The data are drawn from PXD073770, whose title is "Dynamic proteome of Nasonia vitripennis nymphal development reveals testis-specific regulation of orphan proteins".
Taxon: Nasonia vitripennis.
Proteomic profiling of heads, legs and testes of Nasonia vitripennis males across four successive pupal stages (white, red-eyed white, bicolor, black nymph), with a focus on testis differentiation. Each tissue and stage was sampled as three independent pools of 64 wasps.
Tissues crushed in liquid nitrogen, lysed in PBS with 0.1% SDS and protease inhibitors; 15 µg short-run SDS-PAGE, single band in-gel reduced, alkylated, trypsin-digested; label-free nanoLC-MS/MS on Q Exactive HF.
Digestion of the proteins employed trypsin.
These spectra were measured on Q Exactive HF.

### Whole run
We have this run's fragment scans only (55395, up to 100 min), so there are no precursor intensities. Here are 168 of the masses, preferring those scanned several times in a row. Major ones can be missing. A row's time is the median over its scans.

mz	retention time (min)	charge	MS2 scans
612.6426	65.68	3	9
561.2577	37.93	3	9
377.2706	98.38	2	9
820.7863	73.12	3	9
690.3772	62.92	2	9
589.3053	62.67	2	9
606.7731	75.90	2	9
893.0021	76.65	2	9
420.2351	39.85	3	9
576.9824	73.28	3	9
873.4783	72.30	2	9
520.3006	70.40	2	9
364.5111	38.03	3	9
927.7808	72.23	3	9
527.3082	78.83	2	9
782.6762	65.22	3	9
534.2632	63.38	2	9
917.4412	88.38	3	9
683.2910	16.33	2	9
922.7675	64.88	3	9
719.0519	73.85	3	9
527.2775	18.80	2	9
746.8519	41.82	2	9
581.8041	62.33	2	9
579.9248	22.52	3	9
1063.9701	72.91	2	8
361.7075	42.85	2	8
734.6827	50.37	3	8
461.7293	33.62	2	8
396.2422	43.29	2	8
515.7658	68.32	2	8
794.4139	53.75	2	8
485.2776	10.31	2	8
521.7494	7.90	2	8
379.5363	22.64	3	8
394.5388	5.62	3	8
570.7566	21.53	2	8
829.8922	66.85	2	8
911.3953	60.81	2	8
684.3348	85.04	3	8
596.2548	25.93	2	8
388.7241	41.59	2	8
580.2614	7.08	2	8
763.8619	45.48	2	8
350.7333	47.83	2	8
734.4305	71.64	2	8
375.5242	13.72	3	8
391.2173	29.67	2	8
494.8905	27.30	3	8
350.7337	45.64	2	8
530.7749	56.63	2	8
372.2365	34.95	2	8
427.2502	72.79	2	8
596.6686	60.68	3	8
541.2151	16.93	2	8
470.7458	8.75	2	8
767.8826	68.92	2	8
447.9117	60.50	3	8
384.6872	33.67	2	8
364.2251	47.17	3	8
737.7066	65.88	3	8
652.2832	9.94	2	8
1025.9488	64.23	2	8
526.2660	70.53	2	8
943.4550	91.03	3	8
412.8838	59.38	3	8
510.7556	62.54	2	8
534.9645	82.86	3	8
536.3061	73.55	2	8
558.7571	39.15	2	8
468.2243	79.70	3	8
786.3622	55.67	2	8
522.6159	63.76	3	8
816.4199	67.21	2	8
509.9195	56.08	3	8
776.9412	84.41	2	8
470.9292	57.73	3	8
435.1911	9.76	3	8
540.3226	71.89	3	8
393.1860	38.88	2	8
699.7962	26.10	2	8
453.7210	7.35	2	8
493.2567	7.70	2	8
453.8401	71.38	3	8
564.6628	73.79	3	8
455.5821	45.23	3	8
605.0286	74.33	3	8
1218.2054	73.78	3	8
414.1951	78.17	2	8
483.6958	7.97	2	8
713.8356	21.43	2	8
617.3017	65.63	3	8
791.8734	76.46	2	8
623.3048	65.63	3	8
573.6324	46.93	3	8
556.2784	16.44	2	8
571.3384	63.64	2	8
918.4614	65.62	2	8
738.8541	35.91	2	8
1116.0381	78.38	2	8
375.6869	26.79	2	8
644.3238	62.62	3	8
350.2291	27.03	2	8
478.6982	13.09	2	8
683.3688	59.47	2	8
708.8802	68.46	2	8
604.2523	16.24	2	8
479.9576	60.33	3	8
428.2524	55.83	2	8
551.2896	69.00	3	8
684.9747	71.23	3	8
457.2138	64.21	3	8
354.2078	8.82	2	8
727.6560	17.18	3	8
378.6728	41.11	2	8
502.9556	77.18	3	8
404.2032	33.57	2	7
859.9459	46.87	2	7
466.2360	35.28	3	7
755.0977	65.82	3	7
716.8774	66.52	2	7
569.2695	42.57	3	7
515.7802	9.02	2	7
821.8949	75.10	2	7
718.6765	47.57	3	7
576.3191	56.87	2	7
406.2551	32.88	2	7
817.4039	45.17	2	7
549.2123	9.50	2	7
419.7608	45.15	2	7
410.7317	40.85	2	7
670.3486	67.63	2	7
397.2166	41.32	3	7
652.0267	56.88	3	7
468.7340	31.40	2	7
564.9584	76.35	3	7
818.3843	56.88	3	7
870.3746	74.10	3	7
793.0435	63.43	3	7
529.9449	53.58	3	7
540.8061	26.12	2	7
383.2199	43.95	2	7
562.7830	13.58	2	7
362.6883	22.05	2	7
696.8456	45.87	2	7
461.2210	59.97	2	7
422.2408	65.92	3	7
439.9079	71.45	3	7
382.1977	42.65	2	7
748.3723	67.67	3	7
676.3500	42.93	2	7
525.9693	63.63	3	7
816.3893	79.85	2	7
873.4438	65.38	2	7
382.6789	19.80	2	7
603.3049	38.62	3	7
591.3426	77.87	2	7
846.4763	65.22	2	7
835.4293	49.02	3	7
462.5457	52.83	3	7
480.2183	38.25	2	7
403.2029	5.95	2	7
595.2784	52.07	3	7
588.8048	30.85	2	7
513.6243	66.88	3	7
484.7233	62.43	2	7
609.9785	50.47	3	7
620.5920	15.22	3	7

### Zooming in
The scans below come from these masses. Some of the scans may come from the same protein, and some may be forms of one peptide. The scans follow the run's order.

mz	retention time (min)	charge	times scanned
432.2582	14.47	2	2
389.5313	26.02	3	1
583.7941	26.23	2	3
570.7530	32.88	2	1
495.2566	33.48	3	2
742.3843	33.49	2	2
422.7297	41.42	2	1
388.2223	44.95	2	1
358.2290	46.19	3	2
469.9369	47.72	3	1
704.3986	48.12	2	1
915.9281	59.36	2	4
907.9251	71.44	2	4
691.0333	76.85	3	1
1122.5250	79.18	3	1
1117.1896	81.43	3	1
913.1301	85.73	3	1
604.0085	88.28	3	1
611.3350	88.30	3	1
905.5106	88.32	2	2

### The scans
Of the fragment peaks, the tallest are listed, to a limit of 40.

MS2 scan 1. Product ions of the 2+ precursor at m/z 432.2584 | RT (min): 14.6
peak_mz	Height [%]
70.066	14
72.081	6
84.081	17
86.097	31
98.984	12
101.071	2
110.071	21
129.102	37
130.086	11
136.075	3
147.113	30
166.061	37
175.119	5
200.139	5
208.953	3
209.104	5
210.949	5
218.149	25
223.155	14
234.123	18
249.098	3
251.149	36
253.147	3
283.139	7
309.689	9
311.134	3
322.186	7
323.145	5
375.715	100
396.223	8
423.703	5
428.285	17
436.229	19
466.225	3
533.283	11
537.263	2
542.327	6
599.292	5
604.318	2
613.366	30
What each peak is: immonium P 70.066; immonium K-NH3 84.081; immonium L/I 86.097; immonium H 110.071; y1-H2O 129.102; y1-NH3 130.086; y1 147.113; y2-H2O 200.139; internal HA 209.104; y2 218.149; a2 223.155; b2 251.149; internal ANP 283.139; b3 322.186; internal HAN 323.145; y7++ 375.715; internal ANPI 396.223; y4 428.285; b4 436.229; b5 533.283; y5 542.327; y6 613.366
Best hit: IHANPIAK
Match probability: 99%

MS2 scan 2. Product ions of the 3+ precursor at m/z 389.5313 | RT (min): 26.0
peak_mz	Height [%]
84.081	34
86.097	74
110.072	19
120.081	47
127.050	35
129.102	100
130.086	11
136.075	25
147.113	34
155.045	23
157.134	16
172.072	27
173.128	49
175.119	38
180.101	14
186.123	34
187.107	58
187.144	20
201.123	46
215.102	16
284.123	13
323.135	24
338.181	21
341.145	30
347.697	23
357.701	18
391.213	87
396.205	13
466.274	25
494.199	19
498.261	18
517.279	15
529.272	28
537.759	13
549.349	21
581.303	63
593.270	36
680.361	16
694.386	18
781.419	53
What each peak is: immonium K-NH3 84.081; immonium L/I 86.097; immonium Y 136.075; b2-NH3 155.045; b2 172.072; y1 175.119; y2 338.181; y5++ 347.697; y6++ 391.213; y3 466.274; y8++ 498.261; y4 581.303; y5 694.386; y6 781.419
Best hit: GNDVSLDKYR
Match probability: 99%

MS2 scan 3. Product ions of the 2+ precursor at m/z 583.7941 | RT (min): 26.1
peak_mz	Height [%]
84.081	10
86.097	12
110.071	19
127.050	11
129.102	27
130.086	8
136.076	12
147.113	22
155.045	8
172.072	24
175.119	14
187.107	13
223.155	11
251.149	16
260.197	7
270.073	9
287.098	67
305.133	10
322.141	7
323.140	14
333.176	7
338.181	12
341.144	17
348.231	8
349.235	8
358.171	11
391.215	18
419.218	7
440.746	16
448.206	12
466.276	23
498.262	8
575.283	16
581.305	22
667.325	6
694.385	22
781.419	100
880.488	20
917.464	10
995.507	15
The same neutral mass as scan 2, in a different charge state and at about the same time. Recurring here: scan 2's y1, y2, y3, y4, y5, y6, y6++ and y8++.
What each peak is: immonium K-NH3 84.081; immonium L/I 86.097; immonium Y 136.076; b2-NH3 155.045; b2 172.072; y1 175.119; internal VS 187.107; b3-NH3 270.073; b3 287.098; y2 338.181; y6++ 391.215; y7++ 440.746; y3 466.276; y8++ 498.262; p-NH3++ 575.283; y4 581.305; y5 694.385; y6 781.419; y7 880.488; y8 995.507
Best hit: GNDVSLDKYR
Match probability: 99%

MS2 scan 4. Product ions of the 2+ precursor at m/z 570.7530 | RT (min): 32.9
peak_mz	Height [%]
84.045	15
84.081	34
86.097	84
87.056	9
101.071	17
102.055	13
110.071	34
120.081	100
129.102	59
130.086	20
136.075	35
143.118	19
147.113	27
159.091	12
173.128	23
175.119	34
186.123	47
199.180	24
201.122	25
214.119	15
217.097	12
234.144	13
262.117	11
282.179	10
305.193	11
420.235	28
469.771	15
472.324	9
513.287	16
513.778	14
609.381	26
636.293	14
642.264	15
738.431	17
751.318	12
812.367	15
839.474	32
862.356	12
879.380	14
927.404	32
What each peak is: immonium Q-NH3 84.045; immonium K-NH3 84.081; immonium N 87.056; immonium Q 101.071; immonium F 120.081; y1-H2O 129.102; y1-NH3 130.086; y1 147.113; immonium W 159.091; y2 234.144; b2 262.117; y5 636.293; y6 751.318; y7-NH3 862.356; y7 879.380
Best hit: FNQDTDWSK
Match probability: 99%

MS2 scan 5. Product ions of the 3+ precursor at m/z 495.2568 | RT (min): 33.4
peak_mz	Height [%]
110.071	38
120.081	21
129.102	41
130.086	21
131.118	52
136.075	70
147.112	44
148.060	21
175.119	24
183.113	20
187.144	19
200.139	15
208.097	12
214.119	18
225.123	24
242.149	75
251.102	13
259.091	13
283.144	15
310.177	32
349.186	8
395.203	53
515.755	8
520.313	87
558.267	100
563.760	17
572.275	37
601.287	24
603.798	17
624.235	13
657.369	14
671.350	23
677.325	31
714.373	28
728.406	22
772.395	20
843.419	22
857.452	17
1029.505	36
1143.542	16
What each peak is: immonium H 110.071; y1-H2O 129.102; y1-NH3 130.086; immonium Y 136.075; y1 147.112; internal VN 214.119; b2-NH3 225.123; b2 242.149; y2 310.177; y4 520.313; y10-NH3++ 563.760; y10++ 572.275; y5 657.369; y12-NH3++ 677.325; y6 728.406; y7 857.452; y9 1029.505; y10 1143.542
Best hit: IQVNGDEAHPLYK
Match probability: 99%

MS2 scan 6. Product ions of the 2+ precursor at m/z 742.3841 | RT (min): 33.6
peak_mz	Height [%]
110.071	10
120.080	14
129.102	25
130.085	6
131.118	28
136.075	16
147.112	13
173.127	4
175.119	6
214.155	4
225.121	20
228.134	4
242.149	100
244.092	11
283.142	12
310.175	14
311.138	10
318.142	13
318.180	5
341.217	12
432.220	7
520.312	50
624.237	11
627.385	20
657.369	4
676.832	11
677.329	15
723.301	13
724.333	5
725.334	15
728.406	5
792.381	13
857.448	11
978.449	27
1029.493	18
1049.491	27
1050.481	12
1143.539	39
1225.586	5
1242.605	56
The same neutral mass as scan 5, at another charge and at about the same time. Recurring here: scan 5's y1, y2, y4, y5, y6, y7, y9 and y10.
What each peak is: immonium H 110.071; y1-H2O 129.102; y1-NH3 130.085; immonium Y 136.075; y1 147.112; a2 214.155; b2-NH3 225.121; internal QV 228.134; b2 242.149; y2 310.175; b3 341.217; y4 520.312; y5 657.369; y12-H2O++ 676.832; y12-NH3++ 677.329; y6 728.406; y7 857.448; y9 1029.493; y10 1143.539; y11-NH3 1225.586; y11 1242.605
Best hit: IQVNGDEAHPLYK
Match probability: 99%

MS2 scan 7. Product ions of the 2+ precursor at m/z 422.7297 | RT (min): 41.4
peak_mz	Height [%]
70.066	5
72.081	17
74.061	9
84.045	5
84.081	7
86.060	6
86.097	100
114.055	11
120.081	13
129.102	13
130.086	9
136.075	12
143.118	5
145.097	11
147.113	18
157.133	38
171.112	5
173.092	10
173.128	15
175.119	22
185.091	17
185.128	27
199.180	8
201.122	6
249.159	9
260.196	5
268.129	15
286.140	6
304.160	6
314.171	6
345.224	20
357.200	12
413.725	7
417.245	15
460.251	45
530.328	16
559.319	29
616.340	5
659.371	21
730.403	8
What each peak is: immonium V 72.081; immonium T 74.061; a1 86.060; b1 114.055; y1 175.119; b2 185.091; b3-H2O 268.129; b3 286.140; y3 345.224; y7-H2O++ 357.200; p-H2O++ 413.725; y4 460.251; y5 559.319
Best hit: (+42.01)-AATVDAVR
Match probability: 99%
Probably mixed in: LAEILER [z=2] - b2 185.128; y2 304.160; b3 314.171; y3 417.245; y4 530.328; y5 659.371

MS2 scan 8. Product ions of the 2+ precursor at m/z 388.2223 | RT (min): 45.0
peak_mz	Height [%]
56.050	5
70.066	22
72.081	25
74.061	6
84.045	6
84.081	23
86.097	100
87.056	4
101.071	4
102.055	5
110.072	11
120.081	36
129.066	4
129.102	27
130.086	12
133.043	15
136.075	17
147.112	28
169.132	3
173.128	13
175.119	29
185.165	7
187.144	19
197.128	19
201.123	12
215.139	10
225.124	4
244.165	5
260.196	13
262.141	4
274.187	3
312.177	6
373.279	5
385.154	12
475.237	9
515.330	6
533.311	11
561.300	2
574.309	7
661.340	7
What each peak is: immonium P 70.066; a1 74.061; immonium K-NH3 84.081; immonium L/I 86.097; y1-H2O 129.102; y1-NH3 130.086; y1 147.112; a2 187.144; b2-H2O 197.128; b2 215.139; y2 260.196; y5 561.300
Best hit: TLPGM(+15.99)IK
Match probability: 35%

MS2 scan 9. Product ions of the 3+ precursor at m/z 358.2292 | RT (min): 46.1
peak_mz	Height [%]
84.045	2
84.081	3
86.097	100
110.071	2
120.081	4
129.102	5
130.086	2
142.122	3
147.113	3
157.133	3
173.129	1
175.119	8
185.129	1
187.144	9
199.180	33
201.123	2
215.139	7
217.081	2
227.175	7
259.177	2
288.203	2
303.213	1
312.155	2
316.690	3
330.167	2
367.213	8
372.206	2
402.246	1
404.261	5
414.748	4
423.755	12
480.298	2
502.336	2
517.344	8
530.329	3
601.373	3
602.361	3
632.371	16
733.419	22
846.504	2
What each peak is: immonium K-NH3 84.081; immonium L/I 86.097; y1 175.119; internal LT-CO 187.144; a2 199.180; internal LT 215.139; internal TD 217.081; b2 227.175; y4++ 259.177; y2 303.213; internal LTD-H2O 312.155; y5++ 316.690; internal LTD 330.167; y6++ 367.213; y3 404.261; y7-H2O++ 414.748; y7++ 423.755; y8++ 480.298; y4 517.344; y5 632.371; y6 733.419; y7 846.504
Best hit: IILTDLTKR
Match probability: 99%

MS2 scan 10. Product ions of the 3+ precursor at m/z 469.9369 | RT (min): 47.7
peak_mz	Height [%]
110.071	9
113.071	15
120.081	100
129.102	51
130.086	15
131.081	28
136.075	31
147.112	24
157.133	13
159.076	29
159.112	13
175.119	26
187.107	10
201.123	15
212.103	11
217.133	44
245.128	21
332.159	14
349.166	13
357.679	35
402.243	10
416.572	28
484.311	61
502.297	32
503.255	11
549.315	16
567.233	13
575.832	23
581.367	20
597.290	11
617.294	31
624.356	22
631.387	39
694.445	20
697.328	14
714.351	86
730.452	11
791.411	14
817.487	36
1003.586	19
What each peak is: y1 175.119; y6-NH3++ 349.166; y6++ 357.679; b4 484.311; y4 503.255; b5 581.367; y5 617.294; b6 694.445; y6-NH3 697.328; y6 714.351
Best hit: KIEIPLPNEQAR
Match probability: 99%

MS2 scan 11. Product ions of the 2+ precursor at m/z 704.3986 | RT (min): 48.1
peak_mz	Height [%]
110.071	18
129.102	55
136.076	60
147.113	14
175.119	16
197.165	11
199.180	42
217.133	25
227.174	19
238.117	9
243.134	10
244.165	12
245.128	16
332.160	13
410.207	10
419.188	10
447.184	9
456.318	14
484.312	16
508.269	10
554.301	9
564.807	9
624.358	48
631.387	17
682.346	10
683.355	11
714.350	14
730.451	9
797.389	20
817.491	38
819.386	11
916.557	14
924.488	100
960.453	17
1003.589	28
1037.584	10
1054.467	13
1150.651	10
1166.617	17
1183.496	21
The same neutral mass as scan 10, in a different charge state and at about the same time. The peaks in common include scan 10's b4, y1 and y6.
What each peak is: y1 175.119; a4 456.318; b4 484.312; y6 714.350; y8 924.488; y10 1166.617
Best hit: KIEIPLPNEQAR
Match probability: 90%

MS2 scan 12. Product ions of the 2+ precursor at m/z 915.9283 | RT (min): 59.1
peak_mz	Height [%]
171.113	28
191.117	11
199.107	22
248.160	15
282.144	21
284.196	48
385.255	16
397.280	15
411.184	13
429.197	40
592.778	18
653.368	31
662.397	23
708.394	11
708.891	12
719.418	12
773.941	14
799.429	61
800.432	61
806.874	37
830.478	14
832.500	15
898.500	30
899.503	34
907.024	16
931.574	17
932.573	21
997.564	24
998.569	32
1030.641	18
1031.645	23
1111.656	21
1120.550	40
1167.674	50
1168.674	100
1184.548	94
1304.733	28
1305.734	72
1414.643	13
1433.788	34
What each peak is: a2 191.117; y2 248.160; y10++ 592.778; y14++ 806.874; y10-CH4SO 1120.550; y10 1184.548; y12 1414.643
Best hit: FAPTTEPFSM(+15.99)EDTITK
Match probability: 90%
Probably mixed in: VAIIQHGLVVPTSEPIR [z=2] - b2 171.113; b3 284.196; y3 385.255; b4 397.280; b6 662.397; b7 719.418; y7 799.429; b8 832.500; y8 898.500; b9 931.574; y9 997.564; b10 1030.641; y11 1167.674; y12 1304.733

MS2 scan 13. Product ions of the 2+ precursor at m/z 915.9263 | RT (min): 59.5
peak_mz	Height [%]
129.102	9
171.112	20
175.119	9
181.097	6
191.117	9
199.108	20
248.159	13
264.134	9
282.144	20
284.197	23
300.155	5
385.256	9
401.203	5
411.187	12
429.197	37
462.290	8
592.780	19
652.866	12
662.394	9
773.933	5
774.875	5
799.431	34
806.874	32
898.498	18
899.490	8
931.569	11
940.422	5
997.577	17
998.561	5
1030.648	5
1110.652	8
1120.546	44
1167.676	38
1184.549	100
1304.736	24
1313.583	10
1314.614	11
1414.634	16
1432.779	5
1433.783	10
The same precursor as scan 12 and at about the same time. Recurring here: that scan's y2, y10, y10++, y12 and y14++.
What each peak is: y1-H2O 129.102; a2 191.117; y2 248.159; internal PTT-H2O 282.144; internal PTT 300.155; internal PTTE 429.197; y4 462.290; y10++ 592.780; y14-CH4SO++ 774.875; y14++ 806.874; y8 940.422; y10-CH4SO 1120.546; y10 1184.549; y11 1313.583; y12 1414.634
Best hit: FAPTTEPFSM(+15.99)EDTITK
Match probability: 90%
Probably mixed in: VAIIQHGLVVPTSEPIR [z=2] - b2 171.112; y1 175.119; b3 284.197; y3 385.256; b6 662.394; y7 799.431; y8 898.498; b9 931.569; y10 1110.652; y13 1432.779

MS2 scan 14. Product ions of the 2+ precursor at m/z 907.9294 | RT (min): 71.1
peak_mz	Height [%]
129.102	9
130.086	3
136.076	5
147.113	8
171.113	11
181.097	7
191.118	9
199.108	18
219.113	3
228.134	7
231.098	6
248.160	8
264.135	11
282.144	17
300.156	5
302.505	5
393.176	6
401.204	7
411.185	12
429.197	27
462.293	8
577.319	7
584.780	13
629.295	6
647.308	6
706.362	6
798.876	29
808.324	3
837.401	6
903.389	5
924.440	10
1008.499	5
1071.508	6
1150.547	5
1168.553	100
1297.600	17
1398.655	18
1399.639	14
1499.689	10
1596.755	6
Against scan 13, this peptide measures about 15.99 Da lighter. Recurring here: scan 13's y2 and y4. Moved by the same mass, divided by the ion's charge: that scan's y8 to 924.440, y10 to 1168.553, y10++ to 584.780, y11 to 1297.600, y12 to 1398.655.
What each peak is: y1-H2O 129.102; y1-NH3 130.086; y1 147.113; internal PT-CO 171.113; internal PT-H2O 181.097; a2 191.118; internal PT 199.108; b2 219.113; internal TE 231.098; y2 248.160; internal PTT-H2O 282.144; internal PTT 300.156; internal PTTE 429.197; y4 462.293; y5 577.319; y10++ 584.780; b6-H2O 629.295; b6 647.308; y6 706.362; y14++ 798.876; y7 837.401; y8 924.440; y9 1071.508; y10-H2O 1150.547; y10 1168.553; y11 1297.600; y12 1398.655; y13 1499.689; y14 1596.755
Best hit: FAPTTEPFSMEDTITK
Match probability: 99%

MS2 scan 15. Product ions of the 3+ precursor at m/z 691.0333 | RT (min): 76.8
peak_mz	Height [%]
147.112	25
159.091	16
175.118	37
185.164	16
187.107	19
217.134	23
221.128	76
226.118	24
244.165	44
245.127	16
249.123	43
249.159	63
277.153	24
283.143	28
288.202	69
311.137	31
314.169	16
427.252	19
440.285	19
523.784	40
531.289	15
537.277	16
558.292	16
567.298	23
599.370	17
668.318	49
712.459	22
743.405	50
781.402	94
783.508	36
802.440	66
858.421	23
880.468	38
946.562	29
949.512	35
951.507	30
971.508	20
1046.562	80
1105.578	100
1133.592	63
What each peak is: y1 147.112; y2 244.165; b4++ 283.143; y5 599.370; y6 712.459; y7 783.508; y8 946.562
Best hit: RKLS(+79.97)TSGDSLYAILEIPK
Match probability: 25%
Runners-up: RKLSTSGDS(+79.97)LYAILEIPK 20%; RKLSTS(+79.97)GDSLYAILEIPK 15%; RKLST(+79.97)SGDSLYAILEIPK 10%

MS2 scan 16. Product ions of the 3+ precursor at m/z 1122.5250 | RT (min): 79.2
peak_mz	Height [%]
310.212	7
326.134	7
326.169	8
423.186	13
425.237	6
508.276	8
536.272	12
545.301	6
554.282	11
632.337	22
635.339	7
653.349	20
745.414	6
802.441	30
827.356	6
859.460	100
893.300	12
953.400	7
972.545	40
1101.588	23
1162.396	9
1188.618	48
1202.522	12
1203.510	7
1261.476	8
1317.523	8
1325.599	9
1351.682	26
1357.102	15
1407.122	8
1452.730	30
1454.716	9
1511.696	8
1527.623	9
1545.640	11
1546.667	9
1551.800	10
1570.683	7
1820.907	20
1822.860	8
What each peak is: internal PLV 310.212; b3-H2O 326.134; internal DPL 326.169; b4-H2O 423.186; internal VDPL 425.237; b5-H2O 536.272; y4 545.301; b5 554.282; y5 632.337; b6-H2O 635.339; b6 653.349; y6 745.414; y7 802.441; y8 859.460; y9 972.545; y10 1101.588; y11 1188.618; y12 1351.682; y24++ 1357.102; y13 1452.730; y27++ 1511.696; b13 1545.640; y14 1551.800; y17 1820.907
Best hit: EVDPLVYNM(+15.99)SHEDPGDVTYSEIGGLSEQIR
Match probability: 99%

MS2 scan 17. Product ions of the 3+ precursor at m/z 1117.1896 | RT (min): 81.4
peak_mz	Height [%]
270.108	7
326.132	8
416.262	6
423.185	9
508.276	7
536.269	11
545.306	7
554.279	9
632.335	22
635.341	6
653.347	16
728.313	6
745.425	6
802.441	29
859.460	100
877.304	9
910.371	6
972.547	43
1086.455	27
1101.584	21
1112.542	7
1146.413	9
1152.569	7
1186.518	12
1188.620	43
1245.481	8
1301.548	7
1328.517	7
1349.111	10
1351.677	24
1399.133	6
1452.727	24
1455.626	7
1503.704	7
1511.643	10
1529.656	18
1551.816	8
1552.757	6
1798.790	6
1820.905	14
Against scan 16, this peptide measures about 16.01 Da lighter. Recurring here: scan 16's y8, y9, y10, y11, y12, y13, y14 and y17. Shifted by that mass, divided by the ion's charge: that scan's b13 to 1529.656, y24++ to 1349.111, y27++ to 1503.704.
What each peak is: internal DPG 270.108; b3-H2O 326.132; y3 416.262; b4-H2O 423.185; b5-H2O 536.269; y4 545.306; b5 554.279; y5 632.335; b6-H2O 635.341; b6 653.347; y6 745.425; y7 802.441; y8 859.460; y9 972.547; y10 1101.584; y11 1188.620; y24++ 1349.111; y12 1351.677; y13 1452.727; y27++ 1503.704; b13-H2O 1511.643; b13 1529.656; y14 1551.816; b16 1798.790; y17 1820.905
Best hit: EVDPLVYNMSHEDPGDVTYSEIGGLSEQIR
Match probability: 99%

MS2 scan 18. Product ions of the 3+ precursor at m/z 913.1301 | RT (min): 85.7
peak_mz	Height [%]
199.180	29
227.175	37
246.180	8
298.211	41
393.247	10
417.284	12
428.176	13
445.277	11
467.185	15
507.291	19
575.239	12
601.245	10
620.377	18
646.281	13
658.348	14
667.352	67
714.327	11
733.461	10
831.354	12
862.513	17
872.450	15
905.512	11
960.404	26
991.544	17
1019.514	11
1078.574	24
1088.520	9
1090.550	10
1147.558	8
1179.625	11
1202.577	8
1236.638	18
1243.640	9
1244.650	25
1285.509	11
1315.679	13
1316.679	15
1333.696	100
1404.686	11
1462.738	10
What each peak is: a2 199.180; b2 227.175; y2 246.180; b3 298.211; y3 393.247; a4 417.284; internal PSNE 428.176; b4 445.277; y4 507.291; internal PGTSEE 601.245; y5 620.377; internal PSNEFA 646.281; y12-H2O++ 658.348; y12++ 667.352; y6 733.461; y7 862.513; b8 872.450; y8 991.544; b9 1019.514; y9 1078.574; b10 1090.550; b11 1147.558; y10 1179.625; y11 1236.638; y12-H2O 1315.679; y12-NH3 1316.679; y12 1333.696; b13 1404.686; y13 1462.738
Best hit: ILAFPSNEFAGQEPGTSEEILNFVK
Match probability: 99%

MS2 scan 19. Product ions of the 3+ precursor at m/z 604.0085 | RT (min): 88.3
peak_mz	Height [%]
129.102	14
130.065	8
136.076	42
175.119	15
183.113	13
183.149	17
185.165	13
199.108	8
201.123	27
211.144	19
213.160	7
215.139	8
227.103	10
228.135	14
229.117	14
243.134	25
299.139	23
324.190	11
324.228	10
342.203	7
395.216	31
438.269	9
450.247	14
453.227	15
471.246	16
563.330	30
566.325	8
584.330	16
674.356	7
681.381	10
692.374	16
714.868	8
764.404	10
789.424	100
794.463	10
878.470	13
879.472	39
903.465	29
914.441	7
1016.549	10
What each peak is: y1 175.119; internal LP-CO 183.149; internal VI-CO 185.165; internal PE-CO 199.108; a2 201.123; internal LP 211.144; internal VI 213.160; internal IE-CO 215.139; internal PE 227.103; internal LN 228.135; b2 229.117; internal IE 243.134; b3-H2O 324.190; internal LPL 324.228; b3 342.203; y6++ 395.216; internal PLLN 438.269; y3 450.247; b4-H2O 453.227; b4 471.246; y4 563.330; b5-H2O 566.325; b5 584.330; y5-H2O 674.356; b6 681.381; y5 692.374; y6 789.424; b7 794.463; y7 903.465; y8 1016.549
Best hit: EVIELPLLNPELFQR
Match probability: 99%

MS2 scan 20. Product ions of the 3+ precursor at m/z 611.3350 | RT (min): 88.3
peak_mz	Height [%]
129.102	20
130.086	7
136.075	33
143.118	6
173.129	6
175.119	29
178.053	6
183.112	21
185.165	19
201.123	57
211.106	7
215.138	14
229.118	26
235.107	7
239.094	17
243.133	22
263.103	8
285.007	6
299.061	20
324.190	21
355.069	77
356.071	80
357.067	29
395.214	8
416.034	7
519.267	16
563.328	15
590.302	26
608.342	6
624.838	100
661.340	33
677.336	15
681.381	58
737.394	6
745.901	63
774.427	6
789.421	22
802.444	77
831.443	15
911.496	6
What each peak is: none
Best hit: none found

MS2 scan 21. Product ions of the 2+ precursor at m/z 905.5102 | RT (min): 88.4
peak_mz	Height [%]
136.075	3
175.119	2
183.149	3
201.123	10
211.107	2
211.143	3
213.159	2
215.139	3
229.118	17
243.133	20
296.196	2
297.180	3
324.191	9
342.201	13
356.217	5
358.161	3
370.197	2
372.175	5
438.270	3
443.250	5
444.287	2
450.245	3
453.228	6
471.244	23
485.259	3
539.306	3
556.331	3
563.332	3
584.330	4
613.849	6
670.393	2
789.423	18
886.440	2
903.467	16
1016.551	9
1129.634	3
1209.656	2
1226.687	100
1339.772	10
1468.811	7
Same neutral mass as scan 19, at another charge and at about the same time. The peaks in common include that scan's b4, b5, y1, y3, y4, y6, y7 and y8.
What each peak is: y1 175.119; internal LP-CO 183.149; a2 201.123; b2-H2O 211.107; internal LP 211.143; internal VI 213.159; internal IE-CO 215.139; b2 229.118; internal IE 243.133; b3-H2O 324.191; b3 342.201; internal IEL 356.217; internal PLLN 438.270; a4 443.250; y3 450.245; b4 471.244; a5 556.331; y4 563.332; b5 584.330; y10++ 613.849; y11++ 670.393; y6 789.423; y7-NH3 886.440; y7 903.467; y8 1016.551; y9 1129.634; y10-NH3 1209.656; y10 1226.687; y11 1339.772; y12 1468.811
Best hit: EVIELPLLNPELFQR
Match probability: 99%

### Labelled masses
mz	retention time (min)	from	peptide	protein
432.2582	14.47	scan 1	IHANPIAK	AAA+ ATPase domain-containing protein (A0A7M7IML9)
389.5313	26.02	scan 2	GNDVSLDKYR	Glutathione peroxidase (A0A7M7G8T9)
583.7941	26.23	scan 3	GNDVSLDKYR	Glutathione peroxidase (A0A7M7G8T9)
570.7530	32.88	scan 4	FNQDTDWSK	Glutathione peroxidase (A0A7M7G8T9)
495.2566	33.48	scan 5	IQVNGDEAHPLYK	Glutathione peroxidase (A0A7M7G8T9)
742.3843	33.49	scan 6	IQVNGDEAHPLYK	Glutathione peroxidase (A0A7M7G8T9)
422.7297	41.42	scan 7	(+42.01)-AATVDAVR	AAA+ ATPase domain-containing protein (A0A7M7IML9)
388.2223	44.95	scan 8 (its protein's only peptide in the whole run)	TLPGM(+15.99)IK (only a guess)	Uncharacterized protein (A0A7M7J0B8), if the peptide is right (rests on one peptide)
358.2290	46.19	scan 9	IILTDLTKR	J domain-containing protein (A0A7M7QFK9)
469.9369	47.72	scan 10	KIEIPLPNEQAR	AAA+ ATPase domain-containing protein (A0A7M7IML9)
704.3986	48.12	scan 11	KIEIPLPNEQAR	AAA+ ATPase domain-containing protein (A0A7M7IML9)
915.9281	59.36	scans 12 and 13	FAPTTEPFSM(+15.99)EDTITK	Glutathione peroxidase (A0A7M7G8T9)
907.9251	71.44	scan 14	FAPTTEPFSMEDTITK	Glutathione peroxidase (A0A7M7G8T9)
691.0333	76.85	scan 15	RKLS(+79.97)TSGDSLYAILEIPK (only a guess)	J domain-containing protein (A0A7M7QFK9), if the peptide is right
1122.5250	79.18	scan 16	EVDPLVYNM(+15.99)SHEDPGDVTYSEIGGLSEQIR	AAA+ ATPase domain-containing protein (A0A7M7IML9)
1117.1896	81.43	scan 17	EVDPLVYNMSHEDPGDVTYSEIGGLSEQIR	AAA+ ATPase domain-containing protein (A0A7M7IML9)
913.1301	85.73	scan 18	ILAFPSNEFAGQEPGTSEEILNFVK	Glutathione peroxidase (A0A7M7G8T9)
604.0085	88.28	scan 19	EVIELPLLNPELFQR	AAA+ ATPase domain-containing protein (A0A7M7IML9)
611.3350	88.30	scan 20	unknown	-
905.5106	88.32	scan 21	EVIELPLLNPELFQR	AAA+ ATPase domain-containing protein (A0A7M7IML9)

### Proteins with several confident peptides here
- Scans 1, 7, 10, 11, 16, 17, 19 and 21: 5 peptides of AAA+ ATPase domain-containing protein (100117671, A0A7M7IML9). These scans cover residues 2-9, 118-147, 151-165, 302-313 and 319-326 of its 393 residues.
- Scans 2, 3, 4, 5, 6, 12, 13, 14 and 18: 5 peptides of Glutathione peroxidase (100114603, A0A7M7G8T9). These scans cover residues 38-46, 60-69, 107-131, 143-155 and 190-205 of its 207 residues.